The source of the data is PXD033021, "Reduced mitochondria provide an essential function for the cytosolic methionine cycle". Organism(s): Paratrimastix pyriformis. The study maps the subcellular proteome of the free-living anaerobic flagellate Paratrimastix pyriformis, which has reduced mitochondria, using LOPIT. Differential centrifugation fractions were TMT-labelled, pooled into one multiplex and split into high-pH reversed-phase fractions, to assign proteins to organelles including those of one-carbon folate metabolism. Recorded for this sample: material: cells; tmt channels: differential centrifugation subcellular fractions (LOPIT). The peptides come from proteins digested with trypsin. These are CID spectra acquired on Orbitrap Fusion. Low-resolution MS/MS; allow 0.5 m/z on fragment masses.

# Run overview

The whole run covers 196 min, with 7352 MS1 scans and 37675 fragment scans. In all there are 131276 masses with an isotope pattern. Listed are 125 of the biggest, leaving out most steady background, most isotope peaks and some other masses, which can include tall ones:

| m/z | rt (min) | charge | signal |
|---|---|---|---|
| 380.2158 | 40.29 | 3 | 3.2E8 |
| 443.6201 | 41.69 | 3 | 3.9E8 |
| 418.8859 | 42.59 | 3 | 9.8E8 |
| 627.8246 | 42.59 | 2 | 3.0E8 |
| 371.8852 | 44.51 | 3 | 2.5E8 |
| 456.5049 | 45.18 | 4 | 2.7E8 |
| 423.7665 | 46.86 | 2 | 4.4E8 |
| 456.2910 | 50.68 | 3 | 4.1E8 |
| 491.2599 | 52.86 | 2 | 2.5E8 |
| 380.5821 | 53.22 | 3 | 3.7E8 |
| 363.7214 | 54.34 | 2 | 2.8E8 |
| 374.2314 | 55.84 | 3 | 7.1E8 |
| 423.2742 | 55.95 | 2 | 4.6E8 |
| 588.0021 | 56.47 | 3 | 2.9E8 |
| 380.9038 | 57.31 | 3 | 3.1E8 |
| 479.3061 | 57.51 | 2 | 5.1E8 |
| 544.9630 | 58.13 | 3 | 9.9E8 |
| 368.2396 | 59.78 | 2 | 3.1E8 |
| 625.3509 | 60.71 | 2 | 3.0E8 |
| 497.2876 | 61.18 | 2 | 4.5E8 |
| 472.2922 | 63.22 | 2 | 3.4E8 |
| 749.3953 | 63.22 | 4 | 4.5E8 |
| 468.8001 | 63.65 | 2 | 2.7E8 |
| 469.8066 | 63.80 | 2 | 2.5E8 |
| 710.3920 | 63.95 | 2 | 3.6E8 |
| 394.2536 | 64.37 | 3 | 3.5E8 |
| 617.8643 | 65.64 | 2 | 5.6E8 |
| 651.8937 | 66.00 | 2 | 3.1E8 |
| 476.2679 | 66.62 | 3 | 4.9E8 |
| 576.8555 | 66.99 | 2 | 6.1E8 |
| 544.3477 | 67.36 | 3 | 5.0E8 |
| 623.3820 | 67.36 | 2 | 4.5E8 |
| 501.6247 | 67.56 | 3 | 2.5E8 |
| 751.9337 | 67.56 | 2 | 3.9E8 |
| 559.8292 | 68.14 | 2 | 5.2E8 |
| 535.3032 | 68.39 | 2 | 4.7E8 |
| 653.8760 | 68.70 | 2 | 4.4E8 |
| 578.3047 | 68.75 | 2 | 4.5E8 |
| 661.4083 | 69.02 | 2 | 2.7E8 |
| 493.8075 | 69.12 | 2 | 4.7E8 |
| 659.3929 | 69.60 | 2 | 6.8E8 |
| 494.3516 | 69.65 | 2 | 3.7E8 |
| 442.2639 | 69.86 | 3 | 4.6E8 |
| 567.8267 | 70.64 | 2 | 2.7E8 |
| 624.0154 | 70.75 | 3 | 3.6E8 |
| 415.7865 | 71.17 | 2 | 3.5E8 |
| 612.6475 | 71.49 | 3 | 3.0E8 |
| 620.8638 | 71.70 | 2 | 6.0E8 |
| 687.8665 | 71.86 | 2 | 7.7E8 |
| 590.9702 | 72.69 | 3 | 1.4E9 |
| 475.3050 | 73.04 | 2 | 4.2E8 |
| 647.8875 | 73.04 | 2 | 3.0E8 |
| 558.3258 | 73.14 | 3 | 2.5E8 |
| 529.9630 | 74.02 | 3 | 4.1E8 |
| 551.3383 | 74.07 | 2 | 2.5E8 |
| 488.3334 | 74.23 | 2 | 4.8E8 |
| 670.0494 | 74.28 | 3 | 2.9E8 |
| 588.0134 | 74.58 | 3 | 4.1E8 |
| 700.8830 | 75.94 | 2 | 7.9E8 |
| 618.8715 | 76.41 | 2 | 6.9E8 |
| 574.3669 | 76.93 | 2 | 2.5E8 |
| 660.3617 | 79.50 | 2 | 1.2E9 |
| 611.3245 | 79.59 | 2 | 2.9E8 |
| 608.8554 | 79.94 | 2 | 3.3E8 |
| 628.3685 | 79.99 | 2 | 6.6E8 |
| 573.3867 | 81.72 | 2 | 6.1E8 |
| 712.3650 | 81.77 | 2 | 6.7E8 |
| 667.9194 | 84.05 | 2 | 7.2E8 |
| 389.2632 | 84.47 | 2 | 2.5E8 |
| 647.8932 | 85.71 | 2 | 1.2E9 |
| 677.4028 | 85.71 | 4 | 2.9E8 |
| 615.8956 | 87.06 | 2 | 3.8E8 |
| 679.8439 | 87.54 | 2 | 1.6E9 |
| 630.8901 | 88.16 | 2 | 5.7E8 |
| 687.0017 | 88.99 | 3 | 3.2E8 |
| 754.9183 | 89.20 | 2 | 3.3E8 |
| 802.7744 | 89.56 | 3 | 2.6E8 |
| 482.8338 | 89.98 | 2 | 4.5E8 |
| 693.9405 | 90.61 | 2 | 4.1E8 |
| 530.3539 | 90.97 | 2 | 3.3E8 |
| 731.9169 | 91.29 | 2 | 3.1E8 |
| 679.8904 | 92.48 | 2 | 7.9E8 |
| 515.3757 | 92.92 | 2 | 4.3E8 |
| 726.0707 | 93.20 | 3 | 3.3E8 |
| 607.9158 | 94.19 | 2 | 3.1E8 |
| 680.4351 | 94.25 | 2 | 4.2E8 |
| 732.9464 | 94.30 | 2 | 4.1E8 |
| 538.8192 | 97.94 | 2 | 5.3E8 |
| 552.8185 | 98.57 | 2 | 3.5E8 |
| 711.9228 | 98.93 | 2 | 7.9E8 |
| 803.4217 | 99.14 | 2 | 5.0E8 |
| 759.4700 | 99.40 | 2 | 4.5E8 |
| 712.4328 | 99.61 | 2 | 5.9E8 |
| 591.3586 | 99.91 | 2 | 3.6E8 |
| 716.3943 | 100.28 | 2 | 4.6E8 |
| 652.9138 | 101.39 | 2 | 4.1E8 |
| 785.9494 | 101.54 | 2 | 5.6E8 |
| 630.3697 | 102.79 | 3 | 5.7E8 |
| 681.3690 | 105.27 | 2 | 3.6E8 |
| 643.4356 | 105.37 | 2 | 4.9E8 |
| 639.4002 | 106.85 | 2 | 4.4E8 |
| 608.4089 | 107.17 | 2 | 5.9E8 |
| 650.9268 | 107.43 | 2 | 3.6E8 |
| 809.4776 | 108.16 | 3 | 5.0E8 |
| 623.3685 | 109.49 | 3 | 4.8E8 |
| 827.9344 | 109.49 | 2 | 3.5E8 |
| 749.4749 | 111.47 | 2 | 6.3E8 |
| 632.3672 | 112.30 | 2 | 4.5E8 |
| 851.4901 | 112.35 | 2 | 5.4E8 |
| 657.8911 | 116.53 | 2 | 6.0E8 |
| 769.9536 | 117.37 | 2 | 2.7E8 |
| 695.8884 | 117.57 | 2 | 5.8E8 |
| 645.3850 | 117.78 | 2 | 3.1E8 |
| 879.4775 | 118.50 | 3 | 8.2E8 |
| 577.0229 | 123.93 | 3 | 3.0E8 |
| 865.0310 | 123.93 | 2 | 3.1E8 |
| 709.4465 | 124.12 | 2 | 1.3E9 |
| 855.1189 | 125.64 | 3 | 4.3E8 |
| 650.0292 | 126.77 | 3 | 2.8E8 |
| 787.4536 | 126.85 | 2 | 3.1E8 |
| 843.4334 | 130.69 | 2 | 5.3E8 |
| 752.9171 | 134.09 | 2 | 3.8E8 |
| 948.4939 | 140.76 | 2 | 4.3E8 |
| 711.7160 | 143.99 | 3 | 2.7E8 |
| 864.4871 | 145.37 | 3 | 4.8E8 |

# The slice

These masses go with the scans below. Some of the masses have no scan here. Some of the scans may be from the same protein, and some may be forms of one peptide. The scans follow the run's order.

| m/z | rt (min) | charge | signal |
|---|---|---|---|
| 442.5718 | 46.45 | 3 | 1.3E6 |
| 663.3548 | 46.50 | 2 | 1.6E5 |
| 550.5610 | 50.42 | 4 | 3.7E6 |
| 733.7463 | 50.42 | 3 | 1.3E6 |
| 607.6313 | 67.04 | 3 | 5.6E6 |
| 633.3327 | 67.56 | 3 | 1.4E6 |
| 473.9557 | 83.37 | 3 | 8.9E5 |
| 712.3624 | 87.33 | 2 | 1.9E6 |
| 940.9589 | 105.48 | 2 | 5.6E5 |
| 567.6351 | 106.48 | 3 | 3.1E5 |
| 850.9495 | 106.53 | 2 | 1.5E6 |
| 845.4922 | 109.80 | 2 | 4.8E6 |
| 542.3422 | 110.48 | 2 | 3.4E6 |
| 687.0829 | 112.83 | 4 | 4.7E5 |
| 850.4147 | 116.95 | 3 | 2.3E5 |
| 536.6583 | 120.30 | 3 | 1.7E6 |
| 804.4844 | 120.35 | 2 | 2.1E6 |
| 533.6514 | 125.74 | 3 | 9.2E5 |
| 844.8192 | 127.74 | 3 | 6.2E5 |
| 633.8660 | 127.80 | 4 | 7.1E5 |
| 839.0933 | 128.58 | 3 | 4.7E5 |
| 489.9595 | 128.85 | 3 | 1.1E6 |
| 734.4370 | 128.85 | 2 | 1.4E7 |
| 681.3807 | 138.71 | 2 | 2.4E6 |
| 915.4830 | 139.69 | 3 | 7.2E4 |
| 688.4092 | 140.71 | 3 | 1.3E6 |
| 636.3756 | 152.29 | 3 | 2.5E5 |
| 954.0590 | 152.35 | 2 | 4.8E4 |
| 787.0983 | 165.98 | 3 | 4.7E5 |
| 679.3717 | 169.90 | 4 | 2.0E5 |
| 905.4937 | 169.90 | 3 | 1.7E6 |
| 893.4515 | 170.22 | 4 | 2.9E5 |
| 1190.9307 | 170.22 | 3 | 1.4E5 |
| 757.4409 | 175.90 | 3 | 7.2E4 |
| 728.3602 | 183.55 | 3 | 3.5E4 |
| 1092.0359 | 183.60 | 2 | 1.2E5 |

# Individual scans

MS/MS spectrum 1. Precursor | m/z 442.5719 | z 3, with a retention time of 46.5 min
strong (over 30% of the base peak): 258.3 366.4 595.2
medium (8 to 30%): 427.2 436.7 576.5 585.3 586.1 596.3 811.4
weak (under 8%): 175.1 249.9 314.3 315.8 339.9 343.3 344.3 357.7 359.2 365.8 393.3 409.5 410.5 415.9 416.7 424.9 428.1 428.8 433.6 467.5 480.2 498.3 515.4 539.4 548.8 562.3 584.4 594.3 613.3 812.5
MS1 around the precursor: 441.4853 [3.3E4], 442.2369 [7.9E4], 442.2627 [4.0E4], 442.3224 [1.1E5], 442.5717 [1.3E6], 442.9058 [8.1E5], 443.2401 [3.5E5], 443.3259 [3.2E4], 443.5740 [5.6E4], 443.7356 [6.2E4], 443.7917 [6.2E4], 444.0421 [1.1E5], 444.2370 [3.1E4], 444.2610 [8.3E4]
Annotated peaks:
175.1  y1
515.4  y4
258.3  y4(2+)
315.8  y5(2+)
366.4  y6(2+)
393.3  b1
595.2  b3
811.4  b5
576.5  b8(2+)
427.2  y3-17
613.3  y5-17
339.9  b4-18(2+)
436.7  parent-18(3+)
596.3  b3 13C
812.5  b5 13C
Top candidate: (tmt)-YSDTDALRR (0.99)
Source protein: 26S proteasome non-ATPase regulatory subunit 6 (PAPYR_412, A0ABQ8UVM7)

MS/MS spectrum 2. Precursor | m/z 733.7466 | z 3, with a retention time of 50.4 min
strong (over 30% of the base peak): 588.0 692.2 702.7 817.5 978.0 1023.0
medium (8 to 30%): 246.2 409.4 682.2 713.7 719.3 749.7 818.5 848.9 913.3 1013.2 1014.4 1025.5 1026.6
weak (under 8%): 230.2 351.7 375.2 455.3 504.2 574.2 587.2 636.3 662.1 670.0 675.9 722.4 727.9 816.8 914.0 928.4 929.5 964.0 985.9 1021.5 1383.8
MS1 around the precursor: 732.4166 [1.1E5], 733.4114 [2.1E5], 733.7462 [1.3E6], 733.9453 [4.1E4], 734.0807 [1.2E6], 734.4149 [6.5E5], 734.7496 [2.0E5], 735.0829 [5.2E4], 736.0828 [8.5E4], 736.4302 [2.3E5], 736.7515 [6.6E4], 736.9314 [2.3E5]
Annotated peaks:
246.2  y2
375.2  y3
504.2  y4
928.4  y8
1025.5  y9
692.2  y10(2+)
749.7  y11(2+)
351.7  b2(2+)
817.5  b3
409.4  b3(2+)
588.0  b4(2+)
636.3  b5(2+)
848.9  b9(2+)
913.3  b10(2+)
978.0  b11(2+)
1013.2  b12(2+)
727.9  parent-18(3+)
818.5  b3 13C
929.5  y8 13C
Top candidate: (tmt)-K(tmt)DDK(tmt)PPTPEEEAR (0.99)
Source protein: 26S proteasome non-ATPase regulatory subunit 6 (PAPYR_412, A0ABQ8UVM7)

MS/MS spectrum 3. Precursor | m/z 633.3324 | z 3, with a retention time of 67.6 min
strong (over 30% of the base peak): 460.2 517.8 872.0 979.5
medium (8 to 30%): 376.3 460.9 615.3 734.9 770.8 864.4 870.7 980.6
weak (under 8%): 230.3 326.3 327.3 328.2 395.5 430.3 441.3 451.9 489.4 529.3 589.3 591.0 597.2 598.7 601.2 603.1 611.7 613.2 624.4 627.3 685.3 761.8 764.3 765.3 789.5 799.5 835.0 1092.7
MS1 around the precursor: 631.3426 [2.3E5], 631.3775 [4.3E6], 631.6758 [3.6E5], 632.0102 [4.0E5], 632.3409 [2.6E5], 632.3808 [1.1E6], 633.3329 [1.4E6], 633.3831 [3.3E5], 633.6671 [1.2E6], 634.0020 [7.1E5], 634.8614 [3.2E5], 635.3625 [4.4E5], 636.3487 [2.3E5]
Annotated peaks:
376.3  y1
460.2  y6(2+)
517.8  y7(2+)
685.3  y10(2+)
734.9  y11(2+)
799.5  y12(2+)
430.3  b2
529.3  b3
864.4  b6
979.5  b7
1092.7  b8
761.8  b12(2+)
789.5  y5-17
980.6  b7 13C
Top candidate: (tmt)-AEVGYDDIGGC(cam)RK(tmt) (0.99)
Source protein: Cell division control protein 48 E (PAPYR_6990, A0ABQ8UE22)

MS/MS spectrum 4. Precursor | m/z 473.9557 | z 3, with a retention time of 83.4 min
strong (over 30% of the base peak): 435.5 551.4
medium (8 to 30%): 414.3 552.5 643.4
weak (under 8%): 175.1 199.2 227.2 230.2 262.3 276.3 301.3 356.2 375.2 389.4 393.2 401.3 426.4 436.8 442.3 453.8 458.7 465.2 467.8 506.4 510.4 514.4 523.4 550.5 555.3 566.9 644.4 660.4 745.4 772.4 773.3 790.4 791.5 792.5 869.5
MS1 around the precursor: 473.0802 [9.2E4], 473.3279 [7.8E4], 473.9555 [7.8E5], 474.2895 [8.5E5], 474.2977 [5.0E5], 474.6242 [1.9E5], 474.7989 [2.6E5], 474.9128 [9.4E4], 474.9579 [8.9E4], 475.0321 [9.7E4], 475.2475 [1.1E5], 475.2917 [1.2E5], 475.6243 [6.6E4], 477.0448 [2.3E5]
Annotated peaks:
175.1  y1
401.3  y3
514.4  y4
643.4  y5
772.4  y6
869.5  y7
435.5  y7(2+)
301.3  b1
414.3  b2
551.4  b3
389.4  b5(2+)
453.8  b6(2+)
510.4  b7(2+)
566.9  b8(2+)
523.4  a3
552.5  b3 13C
644.4  y5 13C
Top candidate: (tmt)-ALHPEEIIIR (0.99)
Source protein: 26S proteasome non-ATPase regulatory subunit 6 (PAPYR_412, A0ABQ8UVM7)

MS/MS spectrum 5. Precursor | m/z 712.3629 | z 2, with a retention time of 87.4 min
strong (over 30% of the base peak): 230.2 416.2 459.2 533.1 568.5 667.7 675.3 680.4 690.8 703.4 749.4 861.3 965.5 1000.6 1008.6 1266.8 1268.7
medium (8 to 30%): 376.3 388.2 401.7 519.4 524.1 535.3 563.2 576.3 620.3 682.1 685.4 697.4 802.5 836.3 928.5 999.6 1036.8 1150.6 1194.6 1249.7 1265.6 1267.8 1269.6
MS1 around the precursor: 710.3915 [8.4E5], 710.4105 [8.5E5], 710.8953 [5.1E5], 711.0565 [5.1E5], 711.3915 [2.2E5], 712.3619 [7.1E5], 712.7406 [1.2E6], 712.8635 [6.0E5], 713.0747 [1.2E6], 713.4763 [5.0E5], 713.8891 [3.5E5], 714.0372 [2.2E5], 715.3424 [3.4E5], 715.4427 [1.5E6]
Annotated peaks:
459.2  y4
675.3  y6
861.3  y8
1008.6  y9
416.2  b1
563.2  b2
620.3  b3
749.4  b4
836.3  b5
965.5  b6
1150.6  b8
1249.7  b9
535.3  a2
388.2  y3 or a1
703.4  parent-18(2+)
Top candidate: (tmt)-WFGESEANVR (0.99)
Source protein: Cell division control protein 48 E (PAPYR_6990, A0ABQ8UE22)

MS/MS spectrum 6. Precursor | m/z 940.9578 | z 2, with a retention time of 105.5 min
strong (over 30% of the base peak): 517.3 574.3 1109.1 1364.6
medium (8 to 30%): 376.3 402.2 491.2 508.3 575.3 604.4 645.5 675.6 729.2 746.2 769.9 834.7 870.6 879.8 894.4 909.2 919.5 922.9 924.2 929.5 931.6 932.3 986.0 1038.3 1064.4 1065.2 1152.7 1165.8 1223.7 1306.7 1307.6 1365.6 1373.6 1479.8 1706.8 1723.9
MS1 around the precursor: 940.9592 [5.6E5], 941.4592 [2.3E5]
Annotated peaks:
909.2  y7
1152.7  y10
1364.6  y12
1479.8  y13
402.2  b2
517.3  b3
729.2  b5
1706.8  b14
1365.6  y12 13C
Top candidate: (tmt)-ATDPDVGSIFTEEDR (0.75)
Source protein: Ribose-phosphate pyrophosphokinase 4 (PAPYR_3596, A0ABQ8UP33), if the peptide is right

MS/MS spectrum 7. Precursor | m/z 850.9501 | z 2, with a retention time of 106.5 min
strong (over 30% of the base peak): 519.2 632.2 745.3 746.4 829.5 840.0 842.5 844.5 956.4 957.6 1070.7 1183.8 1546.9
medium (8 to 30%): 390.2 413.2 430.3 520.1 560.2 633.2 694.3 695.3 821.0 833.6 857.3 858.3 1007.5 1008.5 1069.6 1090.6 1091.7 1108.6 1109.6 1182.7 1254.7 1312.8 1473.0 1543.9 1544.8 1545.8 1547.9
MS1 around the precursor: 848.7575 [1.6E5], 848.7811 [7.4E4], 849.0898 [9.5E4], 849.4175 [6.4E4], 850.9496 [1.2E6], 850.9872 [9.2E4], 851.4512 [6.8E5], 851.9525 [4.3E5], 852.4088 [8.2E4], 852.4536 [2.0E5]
Annotated peaks:
430.3  y4
694.3  y6
857.3  y7
956.4  y8
1069.6  y9
1182.7  y10
390.2  b1
519.2  b2
632.2  b3
745.3  b4
844.5  b5
1007.5  b6
1108.6  b7
413.2  y4-17
1090.6  b7-18
520.1  b2 13C
Top candidate: (tmt)-C(cam)ELLVYTYPSAR (0.99)
Source protein: Ribose-phosphate pyrophosphokinase 4 (PAPYR_3596, A0ABQ8UP33)

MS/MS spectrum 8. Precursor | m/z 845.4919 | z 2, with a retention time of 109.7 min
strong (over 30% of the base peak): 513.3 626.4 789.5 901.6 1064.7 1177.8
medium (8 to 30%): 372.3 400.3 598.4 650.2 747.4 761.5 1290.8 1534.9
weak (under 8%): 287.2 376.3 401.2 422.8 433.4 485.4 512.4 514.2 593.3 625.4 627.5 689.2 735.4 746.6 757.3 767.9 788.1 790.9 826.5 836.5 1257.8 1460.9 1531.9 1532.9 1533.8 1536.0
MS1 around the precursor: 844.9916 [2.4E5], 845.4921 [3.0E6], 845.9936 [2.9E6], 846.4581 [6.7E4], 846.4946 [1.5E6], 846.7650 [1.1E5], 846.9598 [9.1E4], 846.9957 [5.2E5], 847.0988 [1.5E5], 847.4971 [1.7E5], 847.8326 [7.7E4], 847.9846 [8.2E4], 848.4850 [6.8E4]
Annotated peaks:
376.3  y1
433.4  y2
593.3  y3
650.2  y4
747.4  y5
422.8  y6(2+)
901.6  y7
1064.7  y8
1177.8  y9
1290.8  y10
287.2  b1
400.3  b2
513.3  b3
626.4  b4
789.5  b5
1257.8  b10
826.5  y6-18
372.3  a2
485.4  a3
598.4  a4
761.5  a5
836.5  parent-18(2+)
401.2  b2 13C
514.2  b3 13C
627.5  b4 13C
Top candidate: (tmt)-GLLLYGPPGC(cam)GK(tmt) (0.60); else (tmt)-GILLYGPPGC(cam)GK(tmt) (0.35)
Source protein: Cell division control protein 48 E (PAPYR_6990, A0ABQ8UE22)

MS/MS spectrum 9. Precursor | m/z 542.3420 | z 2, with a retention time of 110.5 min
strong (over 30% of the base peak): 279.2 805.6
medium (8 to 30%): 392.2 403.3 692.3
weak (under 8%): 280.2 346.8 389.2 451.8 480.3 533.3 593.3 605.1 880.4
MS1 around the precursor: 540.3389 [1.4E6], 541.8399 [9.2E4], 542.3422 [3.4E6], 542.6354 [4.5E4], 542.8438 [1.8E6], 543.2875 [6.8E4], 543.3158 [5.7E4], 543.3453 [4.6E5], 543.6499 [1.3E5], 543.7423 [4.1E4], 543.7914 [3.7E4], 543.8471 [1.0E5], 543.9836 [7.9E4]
Annotated peaks:
279.2  y2
392.2  y3
480.3  b2
593.3  b3
692.3  b4
346.8  b4(2+)
805.6  b5
403.3  b5(2+)
451.8  b6(2+)
533.3  parent-18(2+)
Top candidate: (tmt)-HILVLPY (0.99)
Source protein: Cell division control protein 48 E (PAPYR_6990, A0ABQ8UE22)

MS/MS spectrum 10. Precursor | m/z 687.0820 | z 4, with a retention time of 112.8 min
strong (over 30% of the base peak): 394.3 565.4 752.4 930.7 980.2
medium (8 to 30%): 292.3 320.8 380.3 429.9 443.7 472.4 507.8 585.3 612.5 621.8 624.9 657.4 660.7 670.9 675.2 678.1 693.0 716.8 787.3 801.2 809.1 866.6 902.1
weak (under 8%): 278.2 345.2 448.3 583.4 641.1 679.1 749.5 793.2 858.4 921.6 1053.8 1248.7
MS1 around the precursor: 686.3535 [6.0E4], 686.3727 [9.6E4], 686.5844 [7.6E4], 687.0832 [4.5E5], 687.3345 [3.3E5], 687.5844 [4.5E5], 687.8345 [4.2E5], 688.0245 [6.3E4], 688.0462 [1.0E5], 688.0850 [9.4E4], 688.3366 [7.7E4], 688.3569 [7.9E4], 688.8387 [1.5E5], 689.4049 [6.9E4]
Annotated peaks:
448.3  y3
585.3  y4
858.4  y7
429.9  y7(2+)
1248.7  y10
624.9  y10(2+)
716.8  y12(2+)
752.4  y13(2+)
809.1  y14(2+)
866.6  y15(2+)
902.1  y16(2+)
930.7  y17(2+)
1053.8  y19(2+)
801.2  y22(3+)
345.2  b1
583.4  b3
292.3  b3(2+)
320.8  b4(2+)
443.7  b6(2+)
507.8  b8(2+)
621.8  b10(2+)
657.4  b11(2+)
693.0  b12(2+)
749.5  b13(2+)
921.6  y17-18(2+)
394.3  b5(2+) or y6(2+)
472.4  b7(2+) or y12-18(3+)
565.4  b9(2+) or b3-18
787.3  y6 or b5
980.2  y18(2+) or b17(2+)
Top candidate: (tmt)-DTHGFVGADLAALC(cam)TEAAMHC(cam)IR (0.99)
Source protein: Cell division control protein 48 E (PAPYR_6990, A0ABQ8UE22)

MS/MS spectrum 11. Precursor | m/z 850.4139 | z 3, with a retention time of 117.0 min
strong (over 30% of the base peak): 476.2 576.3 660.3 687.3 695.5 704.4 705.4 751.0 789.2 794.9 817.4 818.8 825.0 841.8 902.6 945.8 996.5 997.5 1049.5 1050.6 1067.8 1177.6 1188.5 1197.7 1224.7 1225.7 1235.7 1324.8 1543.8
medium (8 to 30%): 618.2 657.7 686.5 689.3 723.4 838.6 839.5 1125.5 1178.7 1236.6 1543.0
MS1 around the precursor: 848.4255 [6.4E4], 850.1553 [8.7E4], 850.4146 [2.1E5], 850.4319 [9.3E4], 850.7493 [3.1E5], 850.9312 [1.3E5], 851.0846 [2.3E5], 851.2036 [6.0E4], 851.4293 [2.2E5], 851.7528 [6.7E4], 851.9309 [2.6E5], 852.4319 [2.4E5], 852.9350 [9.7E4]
Annotated peaks:
660.3  y5
902.6  y7
1049.5  y8
1177.6  y9
657.7  y10(2+)
1067.8  y18(2+)
689.3  b5
817.4  b6
1235.7  b10
687.3  b11(2+)
751.0  b12(2+)
945.8  b15(2+)
1188.5  b19(2+)
618.2  b10(2+) or b4
1050.6  y8 13C
1178.7  y9 13C
1236.6  b10 13C
Top candidate: (tmt)-DAMAAQFGVDHQFLENELER (0.99)
Source protein: 26S proteasome non-ATPase regulatory subunit 6 (PAPYR_412, A0ABQ8UVM7)

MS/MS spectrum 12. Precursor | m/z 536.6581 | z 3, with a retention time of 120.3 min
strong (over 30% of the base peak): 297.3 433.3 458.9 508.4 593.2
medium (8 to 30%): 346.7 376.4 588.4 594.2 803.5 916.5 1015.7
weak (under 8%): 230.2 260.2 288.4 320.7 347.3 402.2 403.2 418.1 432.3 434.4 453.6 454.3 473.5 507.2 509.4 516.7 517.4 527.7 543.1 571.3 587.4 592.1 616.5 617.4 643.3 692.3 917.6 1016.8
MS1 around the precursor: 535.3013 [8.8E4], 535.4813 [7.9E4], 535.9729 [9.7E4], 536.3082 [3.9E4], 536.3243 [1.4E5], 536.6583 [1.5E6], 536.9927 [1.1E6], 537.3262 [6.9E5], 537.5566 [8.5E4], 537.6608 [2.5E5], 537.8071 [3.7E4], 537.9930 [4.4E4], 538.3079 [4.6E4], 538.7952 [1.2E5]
Annotated peaks:
376.4  y1
433.3  y2
593.2  y3
297.3  y3(2+)
692.3  y4
346.7  y4(2+)
403.2  y5(2+)
803.5  b5
916.5  b6
458.9  b6(2+)
1015.7  b7
508.4  b7(2+)
588.4  b8(2+)
434.4  y2 13C
594.2  y3 13C
917.6  b6 13C
1016.8  b7 13C
Top candidate: (tmt)-VTLPYLVC(cam)GK(tmt) (0.99)
Source protein: Ribose-phosphate pyrophosphokinase 4 (PAPYR_3596, A0ABQ8UP33)

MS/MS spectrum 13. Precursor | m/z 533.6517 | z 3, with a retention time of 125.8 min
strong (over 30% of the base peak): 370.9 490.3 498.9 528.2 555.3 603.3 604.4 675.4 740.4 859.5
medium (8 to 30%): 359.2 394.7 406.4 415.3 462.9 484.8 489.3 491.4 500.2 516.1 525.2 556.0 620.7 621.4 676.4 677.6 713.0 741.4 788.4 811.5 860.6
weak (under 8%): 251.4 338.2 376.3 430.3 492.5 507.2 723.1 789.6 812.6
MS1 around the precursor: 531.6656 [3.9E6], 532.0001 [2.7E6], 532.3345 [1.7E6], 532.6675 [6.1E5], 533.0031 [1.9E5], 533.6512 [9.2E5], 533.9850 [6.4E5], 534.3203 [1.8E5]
Annotated peaks:
359.2  y3
490.3  y4
603.3  y5
740.4  y6
370.9  y6(2+)
811.5  y7
406.4  y7(2+)
462.9  y8(2+)
415.3  b2
675.4  b4
338.2  b4(2+)
788.4  b5
859.5  b6
430.3  b6(2+)
498.9  b7(2+)
555.3  b8(2+)
677.6  b10(2+)
713.0  b11(2+)
500.2  a3
491.4  y4 13C
604.4  y5 13C
676.4  b4 13C
741.4  y6 13C
789.6  b5 13C
812.6  y7 13C
860.6  b6 13C
Top candidate: (tmt)-NALFLAHLMLAR (0.99)
Source protein: 26S proteasome non-ATPase regulatory subunit 6 (PAPYR_412, A0ABQ8UVM7)

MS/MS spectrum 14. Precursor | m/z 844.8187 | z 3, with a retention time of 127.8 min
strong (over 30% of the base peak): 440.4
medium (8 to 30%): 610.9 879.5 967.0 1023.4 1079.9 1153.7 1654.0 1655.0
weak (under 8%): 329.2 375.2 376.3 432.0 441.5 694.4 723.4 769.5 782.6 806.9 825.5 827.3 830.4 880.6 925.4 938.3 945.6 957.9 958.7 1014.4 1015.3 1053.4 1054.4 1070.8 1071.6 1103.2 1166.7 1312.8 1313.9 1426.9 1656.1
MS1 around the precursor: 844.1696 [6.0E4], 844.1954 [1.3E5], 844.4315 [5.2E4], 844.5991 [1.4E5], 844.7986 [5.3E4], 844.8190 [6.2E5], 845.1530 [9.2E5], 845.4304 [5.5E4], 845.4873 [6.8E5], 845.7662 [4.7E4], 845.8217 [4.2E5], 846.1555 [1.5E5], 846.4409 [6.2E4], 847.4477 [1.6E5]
Annotated peaks:
329.2  y3
782.6  y7
879.5  y8
440.4  y8(2+)
610.9  y11(2+)
938.3  y17(2+)
967.0  y18(2+)
1023.4  y19(2+)
1079.9  y20(2+)
806.9  y22(3+)
375.2  b3
830.4  b8
1312.8  b12
1654.0  b15
827.3  b15(2+)
694.4  y6-17
1070.8  y20-18(2+)
376.3  b3 13C
880.6  y8 13C
1655.0  b15 13C
Top candidate: NLFILGATNRPDILDPAILRPGR (0.90)
Source protein: Cell division control protein 48 E (PAPYR_6990, A0ABQ8UE22)

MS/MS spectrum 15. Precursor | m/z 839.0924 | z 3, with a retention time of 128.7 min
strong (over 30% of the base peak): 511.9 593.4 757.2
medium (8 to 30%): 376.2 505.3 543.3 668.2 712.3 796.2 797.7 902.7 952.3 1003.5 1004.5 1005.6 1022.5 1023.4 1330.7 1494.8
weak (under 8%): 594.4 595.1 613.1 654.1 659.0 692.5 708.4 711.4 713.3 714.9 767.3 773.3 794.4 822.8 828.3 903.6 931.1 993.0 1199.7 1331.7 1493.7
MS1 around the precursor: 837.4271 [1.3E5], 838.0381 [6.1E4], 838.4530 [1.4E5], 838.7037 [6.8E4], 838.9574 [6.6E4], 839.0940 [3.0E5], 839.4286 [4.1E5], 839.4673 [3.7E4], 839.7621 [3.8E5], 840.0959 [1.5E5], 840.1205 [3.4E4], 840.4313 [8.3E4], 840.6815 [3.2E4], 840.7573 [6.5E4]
Annotated peaks:
376.2  y1
505.3  y2
668.2  y3
1022.5  y6
511.9  y6(2+)
593.4  y7(2+)
659.0  y8(2+)
708.4  y9(2+)
757.2  y10(2+)
902.7  y12(2+)
952.3  y13(2+)
613.1  b5
712.3  b6
1003.5  b8
1199.7  b10
1330.7  b11
1493.7  b12
1494.8  y10-18
595.1  b5-18
796.2  y4 or b13(2+)
1004.5  b8 13C
1331.7  b11 13C
Top candidate: ELQELVQYPVMYPEQYEK(tmt) (0.99)
Source protein: Cell division control protein 48 E (PAPYR_6990, A0ABQ8UE22)

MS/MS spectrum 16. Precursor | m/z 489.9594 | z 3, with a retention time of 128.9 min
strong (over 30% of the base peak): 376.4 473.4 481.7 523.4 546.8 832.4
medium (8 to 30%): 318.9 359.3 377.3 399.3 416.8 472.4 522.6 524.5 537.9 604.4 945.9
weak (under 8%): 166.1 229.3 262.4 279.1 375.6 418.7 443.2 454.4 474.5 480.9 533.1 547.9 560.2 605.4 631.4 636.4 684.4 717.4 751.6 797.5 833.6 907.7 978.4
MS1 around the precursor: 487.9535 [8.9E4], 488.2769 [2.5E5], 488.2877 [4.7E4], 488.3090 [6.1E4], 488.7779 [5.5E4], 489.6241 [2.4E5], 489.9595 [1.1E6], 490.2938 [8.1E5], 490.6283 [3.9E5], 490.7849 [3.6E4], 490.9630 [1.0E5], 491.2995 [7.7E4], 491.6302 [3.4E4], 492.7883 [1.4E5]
Annotated peaks:
523.4  y2
262.4  y2(2+)
636.4  y3
318.9  y3(2+)
751.6  y4
604.4  b4
717.4  b5
832.4  b6
416.8  b6(2+)
473.4  b7(2+)
546.8  b8(2+)
537.9  b8-18(2+)
359.3  b5(2+) or y1-17
376.4  y1 or y4(2+)
524.5  y2 13C
605.4  b4 13C
833.6  b6 13C
Top candidate: (tmt)-TMAALDLFK(tmt) (0.99)
Source protein: Cell division control protein 48 E (PAPYR_6990, A0ABQ8UE22)

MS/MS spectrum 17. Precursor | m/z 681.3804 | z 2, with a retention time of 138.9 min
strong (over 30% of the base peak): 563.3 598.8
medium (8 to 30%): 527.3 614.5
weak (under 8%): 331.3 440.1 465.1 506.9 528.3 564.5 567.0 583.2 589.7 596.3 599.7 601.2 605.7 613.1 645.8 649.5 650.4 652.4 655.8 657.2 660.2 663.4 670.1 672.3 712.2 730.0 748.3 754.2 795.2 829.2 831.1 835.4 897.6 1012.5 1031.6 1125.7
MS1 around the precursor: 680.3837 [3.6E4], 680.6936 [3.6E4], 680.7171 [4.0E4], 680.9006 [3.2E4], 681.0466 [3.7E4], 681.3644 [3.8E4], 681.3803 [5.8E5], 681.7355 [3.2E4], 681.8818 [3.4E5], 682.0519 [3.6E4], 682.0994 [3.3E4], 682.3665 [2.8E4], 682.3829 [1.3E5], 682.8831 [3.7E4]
Annotated peaks:
748.3  y7
835.4  y8
1031.6  y10
331.3  b1
527.3  b3
614.5  b4
897.6  b7
1012.5  b8
1125.7  b9
596.3  b4-18
672.3  parent-18(2+)
528.3  b3 13C
Top candidate: (tmt)-TPVSPSVDLAF (0.99)
Source protein: Cell division control protein 48 E (PAPYR_6990, A0ABQ8UE22)

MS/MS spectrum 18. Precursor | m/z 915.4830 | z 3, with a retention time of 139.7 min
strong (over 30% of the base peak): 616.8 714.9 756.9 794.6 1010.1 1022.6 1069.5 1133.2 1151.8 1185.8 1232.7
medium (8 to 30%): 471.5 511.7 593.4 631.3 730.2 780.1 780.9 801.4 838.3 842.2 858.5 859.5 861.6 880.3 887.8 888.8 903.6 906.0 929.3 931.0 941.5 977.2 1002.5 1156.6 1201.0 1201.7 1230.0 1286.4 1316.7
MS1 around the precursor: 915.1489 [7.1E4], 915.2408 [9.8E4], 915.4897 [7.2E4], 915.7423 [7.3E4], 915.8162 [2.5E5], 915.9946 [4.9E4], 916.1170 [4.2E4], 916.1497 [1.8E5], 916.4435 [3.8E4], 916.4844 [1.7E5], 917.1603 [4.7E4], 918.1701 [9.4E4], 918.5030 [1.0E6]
Compared with scan 15, this peptide measures about 229.17 Da heavier. Shared peaks include that scan's y6, y6(2+), y7(2+) and y10(2+). Shifted by that mass: that scan's b6 to 941.5, b8 to 1232.7.
Annotated peaks:
1022.6  y6
511.7  y6(2+)
593.4  y7(2+)
1316.7  y8
756.9  y10(2+)
838.3  y11(2+)
941.5  b6
1069.5  b7
1232.7  b8
616.8  b8(2+)
714.9  b10(2+)
780.9  b11(2+)
Top candidate: (tmt)-ELQELVQYPVMYPEQYEK(tmt) (0.90)
Source protein: Cell division control protein 48 E (PAPYR_6990, A0ABQ8UE22)

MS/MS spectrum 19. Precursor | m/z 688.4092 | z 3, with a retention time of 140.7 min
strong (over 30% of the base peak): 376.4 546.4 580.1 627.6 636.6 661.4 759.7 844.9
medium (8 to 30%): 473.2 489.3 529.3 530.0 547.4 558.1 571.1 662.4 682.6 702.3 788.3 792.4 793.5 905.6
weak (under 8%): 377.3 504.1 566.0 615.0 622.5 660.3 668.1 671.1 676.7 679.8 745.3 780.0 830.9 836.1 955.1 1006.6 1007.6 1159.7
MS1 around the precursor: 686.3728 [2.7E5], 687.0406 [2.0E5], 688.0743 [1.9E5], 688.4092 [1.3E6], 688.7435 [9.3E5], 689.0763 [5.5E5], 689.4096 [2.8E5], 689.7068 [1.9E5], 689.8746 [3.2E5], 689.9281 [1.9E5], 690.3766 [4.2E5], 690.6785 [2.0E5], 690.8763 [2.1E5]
Annotated peaks:
376.4  y1
489.3  y2
546.4  y3
661.4  y4
792.4  y5
905.6  y6
1006.6  y7
473.2  b6(2+)
529.3  b7(2+)
580.1  b8(2+)
636.6  b9(2+)
702.3  b10(2+)
759.7  b11(2+)
788.3  b12(2+)
844.9  b13(2+)
571.1  b8-18(2+)
627.6  b9-18(2+)
682.6  parent-18(3+)
377.3  y1 13C
547.4  y3 13C
662.4  y4 13C
793.5  y5 13C
Top candidate: (tmt)-RIVSQMLTLMDGIK(tmt) (0.99)
Source protein: Cell division control protein 48 E (PAPYR_6990, A0ABQ8UE22)

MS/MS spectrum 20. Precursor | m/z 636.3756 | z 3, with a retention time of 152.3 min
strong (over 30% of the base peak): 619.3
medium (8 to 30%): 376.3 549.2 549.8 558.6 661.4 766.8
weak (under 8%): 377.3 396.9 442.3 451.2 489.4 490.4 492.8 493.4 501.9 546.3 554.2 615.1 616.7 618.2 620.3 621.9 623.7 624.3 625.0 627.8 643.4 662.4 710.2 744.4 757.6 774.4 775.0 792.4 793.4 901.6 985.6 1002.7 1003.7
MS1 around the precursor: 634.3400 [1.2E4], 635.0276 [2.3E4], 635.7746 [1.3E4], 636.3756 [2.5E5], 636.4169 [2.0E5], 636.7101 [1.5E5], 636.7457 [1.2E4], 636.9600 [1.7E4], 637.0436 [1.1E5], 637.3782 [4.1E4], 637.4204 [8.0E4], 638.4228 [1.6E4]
Relative to scan 19, the neutral mass is about 156.10 Da lighter. The peaks in common include scan 19's y1, y2, y4 and y5. Moved by the same mass, divided by the ion's charge: scan 19's b8(2+) to 501.9 (b7(2+) here), b9(2+) to 558.6 (b8(2+) here), b12(2+) to 710.2 (b11(2+) here), b13(2+) to 766.8 (b12(2+) here).
Annotated peaks:
376.3  y1
489.4  y2
661.4  y4
792.4  y5
396.9  y5(2+)
501.9  b7(2+)
558.6  b8(2+)
710.2  b11(2+)
766.8  b12(2+)
492.8  b7-18(2+)
549.2  b8-18(2+)
377.3  y1 13C
490.4  y2 13C
662.4  y4 13C
793.4  y5 13C
Top candidate: (tmt)-IVSQMLTLMDGIK(tmt) (0.90)
Source protein: Cell division control protein 48 E (PAPYR_6990, A0ABQ8UE22)

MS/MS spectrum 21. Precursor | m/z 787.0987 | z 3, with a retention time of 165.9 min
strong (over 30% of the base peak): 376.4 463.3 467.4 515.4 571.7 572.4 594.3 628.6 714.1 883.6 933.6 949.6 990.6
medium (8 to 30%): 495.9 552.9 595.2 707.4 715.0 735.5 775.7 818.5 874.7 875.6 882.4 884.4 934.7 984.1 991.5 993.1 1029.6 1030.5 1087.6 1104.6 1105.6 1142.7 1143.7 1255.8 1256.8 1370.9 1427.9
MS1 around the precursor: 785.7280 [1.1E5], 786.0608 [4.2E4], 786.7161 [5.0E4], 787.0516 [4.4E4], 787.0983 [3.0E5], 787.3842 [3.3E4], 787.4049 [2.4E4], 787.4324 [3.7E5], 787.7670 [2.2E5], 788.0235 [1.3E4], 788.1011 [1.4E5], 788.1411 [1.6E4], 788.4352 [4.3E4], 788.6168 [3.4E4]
Annotated peaks:
376.4  y1
463.3  y2
594.3  y3
933.6  y6
467.4  y6(2+)
990.6  y7
495.9  y7(2+)
1104.6  y8
552.9  y8(2+)
735.5  b5
882.4  b6
1029.6  b7
515.4  b7(2+)
1142.7  b8
571.7  b8(2+)
1255.8  b9
628.6  b9(2+)
714.1  b11(2+)
883.6  b14(2+)
818.5  y5-18
1087.6  y8-17
874.7  b14-18(2+)
707.4  y4 or a5
595.2  y3 13C
991.5  y7 13C
1030.5  b7 13C
1143.7  b8 13C
Top candidate: (tmt)-ETGAFFFLINGPEIMSK(tmt) (0.99)
Source protein: Cell division control protein 48 E (PAPYR_6990, A0ABQ8UE22)

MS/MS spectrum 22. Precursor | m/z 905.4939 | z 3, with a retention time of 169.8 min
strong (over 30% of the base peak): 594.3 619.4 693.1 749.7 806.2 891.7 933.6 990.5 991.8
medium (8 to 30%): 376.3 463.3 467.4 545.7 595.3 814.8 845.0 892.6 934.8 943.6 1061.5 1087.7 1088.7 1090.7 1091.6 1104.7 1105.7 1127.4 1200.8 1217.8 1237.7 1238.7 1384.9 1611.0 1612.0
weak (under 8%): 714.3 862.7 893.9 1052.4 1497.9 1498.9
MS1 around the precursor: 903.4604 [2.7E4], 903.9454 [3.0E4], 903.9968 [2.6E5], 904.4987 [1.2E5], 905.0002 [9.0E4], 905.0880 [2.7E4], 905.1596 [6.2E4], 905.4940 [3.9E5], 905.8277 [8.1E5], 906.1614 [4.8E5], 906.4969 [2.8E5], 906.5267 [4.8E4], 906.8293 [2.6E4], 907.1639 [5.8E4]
Against scan 21, this peptide measures about 355.19 Da heavier. The peaks in common include that scan's y1, y2, y3, y6, y6(2+), y7 and y8. Shifted by that mass, divided by the ion's charge: that scan's b5 to 1090.7 (b9 here), b6 to 1237.7 (b10 here), b7 to 1384.9 (b11 here), b7(2+) to 693.1 (b11(2+) here), b8 to 1497.9 (b12 here).
Annotated peaks:
376.3  y1
463.3  y2
594.3  y3
933.6  y6
467.4  y6(2+)
990.5  y7
1104.7  y8
1217.8  y9
714.3  b5
943.6  b8
1090.7  b9
1237.7  b10
619.4  b10(2+)
1384.9  b11
693.1  b11(2+)
1497.9  b12
749.7  b12(2+)
1611.0  b13
806.2  b13(2+)
891.7  b15(2+)
1061.5  b18(2+)
1087.7  y8-17
1200.8  y9-17
1052.4  b18-18(2+)
595.3  y3 13C
1088.7  y8-17 13C
1091.6  b9 13C
1105.7  y8 13C
1498.9  b12 13C
1612.0  b13 13C
Top candidate: (tmt)-AVANETGAFFFLINGPEIMSK(tmt) (0.99)
Source protein: Cell division control protein 48 E (PAPYR_6990, A0ABQ8UE22)

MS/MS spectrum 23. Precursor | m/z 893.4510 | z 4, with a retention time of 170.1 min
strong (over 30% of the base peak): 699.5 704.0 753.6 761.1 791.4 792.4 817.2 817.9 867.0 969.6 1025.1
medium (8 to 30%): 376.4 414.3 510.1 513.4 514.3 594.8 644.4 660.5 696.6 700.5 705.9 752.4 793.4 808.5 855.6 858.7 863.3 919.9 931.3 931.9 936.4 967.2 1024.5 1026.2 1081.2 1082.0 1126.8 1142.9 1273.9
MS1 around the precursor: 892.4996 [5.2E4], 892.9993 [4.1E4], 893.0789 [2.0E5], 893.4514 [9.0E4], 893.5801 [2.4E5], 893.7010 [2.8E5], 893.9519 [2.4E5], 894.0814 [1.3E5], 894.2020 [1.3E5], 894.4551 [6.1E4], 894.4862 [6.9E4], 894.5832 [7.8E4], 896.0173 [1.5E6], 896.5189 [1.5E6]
Annotated peaks:
376.4  y1
660.5  y3
594.8  y8(2+)
704.0  y10(2+)
761.1  y11(2+)
867.0  y13(2+)
931.9  y14(2+)
967.2  y15(2+)
1024.5  y16(2+)
1081.2  y17(2+)
936.4  b6
855.6  b13(2+)
919.9  b14(2+)
969.6  b15(2+)
1126.8  b18(2+)
Top candidate: (tmt)-MSLFDIEDETIDAEVLNSMAVTQEHFK(tmt) (0.99)
Source protein: Cell division control protein 48 E (PAPYR_6990, A0ABQ8UE22)

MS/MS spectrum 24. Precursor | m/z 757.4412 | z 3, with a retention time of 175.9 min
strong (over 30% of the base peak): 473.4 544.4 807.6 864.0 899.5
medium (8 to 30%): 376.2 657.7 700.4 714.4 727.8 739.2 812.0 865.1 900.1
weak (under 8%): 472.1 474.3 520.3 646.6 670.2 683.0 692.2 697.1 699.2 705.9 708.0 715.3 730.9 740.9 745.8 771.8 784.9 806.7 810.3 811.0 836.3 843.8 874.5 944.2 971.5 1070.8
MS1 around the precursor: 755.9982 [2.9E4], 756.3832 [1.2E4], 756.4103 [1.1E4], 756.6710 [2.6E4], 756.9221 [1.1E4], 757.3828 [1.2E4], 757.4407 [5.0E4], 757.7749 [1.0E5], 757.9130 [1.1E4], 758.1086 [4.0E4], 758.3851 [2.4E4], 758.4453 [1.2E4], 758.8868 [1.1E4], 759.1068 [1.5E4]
Annotated peaks:
376.2  y1
473.4  y2
544.4  y3
730.9  y11(2+)
1070.8  b8
714.4  b11(2+)
807.6  b13(2+)
864.0  b14(2+)
899.5  b15(2+)
657.7  y10(2+) or b10(2+)
474.3  y2 13C
Top candidate: (tmt)-N(deam)APAIIFIDEIDAIAPK(tmt) (0.95)
Source protein: Cell division control protein 48 E (PAPYR_6990, A0ABQ8UE22)

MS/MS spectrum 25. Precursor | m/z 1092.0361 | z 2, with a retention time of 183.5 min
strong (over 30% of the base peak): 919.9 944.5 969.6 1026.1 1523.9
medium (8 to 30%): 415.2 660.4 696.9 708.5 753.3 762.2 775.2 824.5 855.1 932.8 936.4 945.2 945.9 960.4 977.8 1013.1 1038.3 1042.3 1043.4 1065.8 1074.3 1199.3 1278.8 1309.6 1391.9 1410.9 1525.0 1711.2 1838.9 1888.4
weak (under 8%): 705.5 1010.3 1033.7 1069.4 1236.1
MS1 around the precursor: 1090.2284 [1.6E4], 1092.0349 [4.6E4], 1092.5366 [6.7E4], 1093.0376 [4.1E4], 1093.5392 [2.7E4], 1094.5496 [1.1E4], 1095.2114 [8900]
Annotated peaks:
660.4  y6
708.5  b4
936.4  b6
1065.8  b7
1309.6  b9
1410.9  b10
1523.9  b11
1838.9  b14
1525.0  b11 13C
Top candidate: (tmt)-MSLFDIEDETIDAEVLN (0.90)
Source protein: Cell division control protein 48 E (PAPYR_6990, A0ABQ8UE22)

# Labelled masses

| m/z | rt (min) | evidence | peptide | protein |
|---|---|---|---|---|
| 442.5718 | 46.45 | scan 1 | (tmt)-YSDTDALRR | 26S proteasome non-ATPase regulatory subunit 6 (A0ABQ8UVM7) |
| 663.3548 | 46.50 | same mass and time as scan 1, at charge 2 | (tmt)-YSDTDALRR | 26S proteasome non-ATPase regulatory subunit 6 (A0ABQ8UVM7) |
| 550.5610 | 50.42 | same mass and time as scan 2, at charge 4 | (tmt)-K(tmt)DDK(tmt)PPTPEEEAR | 26S proteasome non-ATPase regulatory subunit 6 (A0ABQ8UVM7) |
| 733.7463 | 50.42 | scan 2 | (tmt)-K(tmt)DDK(tmt)PPTPEEEAR | 26S proteasome non-ATPase regulatory subunit 6 (A0ABQ8UVM7) |
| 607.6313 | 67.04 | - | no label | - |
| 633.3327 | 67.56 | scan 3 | (tmt)-AEVGYDDIGGC(cam)RK(tmt) | Cell division control protein 48 E (A0ABQ8UE22) |
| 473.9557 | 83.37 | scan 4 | (tmt)-ALHPEEIIIR | 26S proteasome non-ATPase regulatory subunit 6 (A0ABQ8UVM7) |
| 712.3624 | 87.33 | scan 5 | (tmt)-WFGESEANVR | Cell division control protein 48 E (A0ABQ8UE22) |
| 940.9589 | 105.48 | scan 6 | (tmt)-ATDPDVGSIFTEEDR (uncertain) | Ribose-phosphate pyrophosphokinase 4 (A0ABQ8UP33), if the peptide is right |
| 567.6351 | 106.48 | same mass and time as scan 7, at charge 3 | (tmt)-C(cam)ELLVYTYPSAR | Ribose-phosphate pyrophosphokinase 4 (A0ABQ8UP33) |
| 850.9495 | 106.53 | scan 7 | (tmt)-C(cam)ELLVYTYPSAR | Ribose-phosphate pyrophosphokinase 4 (A0ABQ8UP33) |
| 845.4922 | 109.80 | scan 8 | (tmt)-GLLLYGPPGC(cam)GK(tmt) (I or L uncertain) | Cell division control protein 48 E (A0ABQ8UE22) |
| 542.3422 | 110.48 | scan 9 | (tmt)-HILVLPY | Cell division control protein 48 E (A0ABQ8UE22) |
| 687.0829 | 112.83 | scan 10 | (tmt)-DTHGFVGADLAALC(cam)TEAAMHC(cam)IR | Cell division control protein 48 E (A0ABQ8UE22) |
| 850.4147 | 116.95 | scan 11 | (tmt)-DAMAAQFGVDHQFLENELER | 26S proteasome non-ATPase regulatory subunit 6 (A0ABQ8UVM7) |
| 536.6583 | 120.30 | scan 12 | (tmt)-VTLPYLVC(cam)GK(tmt) | Ribose-phosphate pyrophosphokinase 4 (A0ABQ8UP33) |
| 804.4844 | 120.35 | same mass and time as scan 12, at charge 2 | (tmt)-VTLPYLVC(cam)GK(tmt) | Ribose-phosphate pyrophosphokinase 4 (A0ABQ8UP33) |
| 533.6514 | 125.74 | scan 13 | (tmt)-NALFLAHLMLAR | 26S proteasome non-ATPase regulatory subunit 6 (A0ABQ8UVM7) |
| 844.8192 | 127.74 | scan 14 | NLFILGATNRPDILDPAILRPGR | Cell division control protein 48 E (A0ABQ8UE22) |
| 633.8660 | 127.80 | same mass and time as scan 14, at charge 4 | NLFILGATNRPDILDPAILRPGR | Cell division control protein 48 E (A0ABQ8UE22) |
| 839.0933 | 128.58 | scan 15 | ELQELVQYPVMYPEQYEK(tmt) | Cell division control protein 48 E (A0ABQ8UE22) |
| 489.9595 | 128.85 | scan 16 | (tmt)-TMAALDLFK(tmt) | Cell division control protein 48 E (A0ABQ8UE22) |
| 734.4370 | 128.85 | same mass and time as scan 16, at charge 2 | (tmt)-TMAALDLFK(tmt) | Cell division control protein 48 E (A0ABQ8UE22) |
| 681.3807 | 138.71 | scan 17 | (tmt)-TPVSPSVDLAF | Cell division control protein 48 E (A0ABQ8UE22) |
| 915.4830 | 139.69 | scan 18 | (tmt)-ELQELVQYPVMYPEQYEK(tmt) | Cell division control protein 48 E (A0ABQ8UE22) |
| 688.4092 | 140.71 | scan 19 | (tmt)-RIVSQMLTLMDGIK(tmt) | Cell division control protein 48 E (A0ABQ8UE22) |
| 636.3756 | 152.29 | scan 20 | (tmt)-IVSQMLTLMDGIK(tmt) | Cell division control protein 48 E (A0ABQ8UE22) |
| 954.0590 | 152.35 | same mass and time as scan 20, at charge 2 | (tmt)-IVSQMLTLMDGIK(tmt) | Cell division control protein 48 E (A0ABQ8UE22) |
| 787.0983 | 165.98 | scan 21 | (tmt)-ETGAFFFLINGPEIMSK(tmt) | Cell division control protein 48 E (A0ABQ8UE22) |
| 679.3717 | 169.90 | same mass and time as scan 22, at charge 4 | (tmt)-AVANETGAFFFLINGPEIMSK(tmt) | Cell division control protein 48 E (A0ABQ8UE22) |
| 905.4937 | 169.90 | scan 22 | (tmt)-AVANETGAFFFLINGPEIMSK(tmt) | Cell division control protein 48 E (A0ABQ8UE22) |
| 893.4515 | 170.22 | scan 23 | (tmt)-MSLFDIEDETIDAEVLNSMAVTQEHFK(tmt) | Cell division control protein 48 E (A0ABQ8UE22) |
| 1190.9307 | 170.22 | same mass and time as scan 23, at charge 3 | (tmt)-MSLFDIEDETIDAEVLNSMAVTQEHFK(tmt) | Cell division control protein 48 E (A0ABQ8UE22) |
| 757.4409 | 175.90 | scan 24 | (tmt)-N(deam)APAIIFIDEIDAIAPK(tmt) | Cell division control protein 48 E (A0ABQ8UE22) |
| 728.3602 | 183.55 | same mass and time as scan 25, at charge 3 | (tmt)-MSLFDIEDETIDAEVLN | Cell division control protein 48 E (A0ABQ8UE22) |
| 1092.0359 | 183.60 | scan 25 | (tmt)-MSLFDIEDETIDAEVLN | Cell division control protein 48 E (A0ABQ8UE22) |

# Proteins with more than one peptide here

- Scans 1, 2, 4, 11 and 13: 5 peptides of 26S proteasome non-ATPase regulatory subunit 6 (PAPYR_412, A0ABQ8UVM7). These scans cover residues 42-51, 144-155, 225-237, 289-297 and 455-474 of its 525 residues.
- Scans 3, 5, 8, 9, 10, 14, 15, 16, 17, 18, 19, 20, 21, 22, 23, 24 and 25: 16 peptides of Cell division control protein 48 E (PAPYR_6990, A0ABQ8UE22). These scans cover residues 114-122, 182-188, 265-277, 306-317, 323-343, 362-378, 389-402, 468-490, 493-519, 554-571, 617-626, 682-704 and 730-740 of its 864 residues.
- Scans 7 and 12: 2 peptides of Ribose-phosphate pyrophosphokinase 4 (PAPYR_3596, A0ABQ8UP33). These scans cover residues 30-41 and 221-230 of its 380 residues. Scan 6 may belong here too.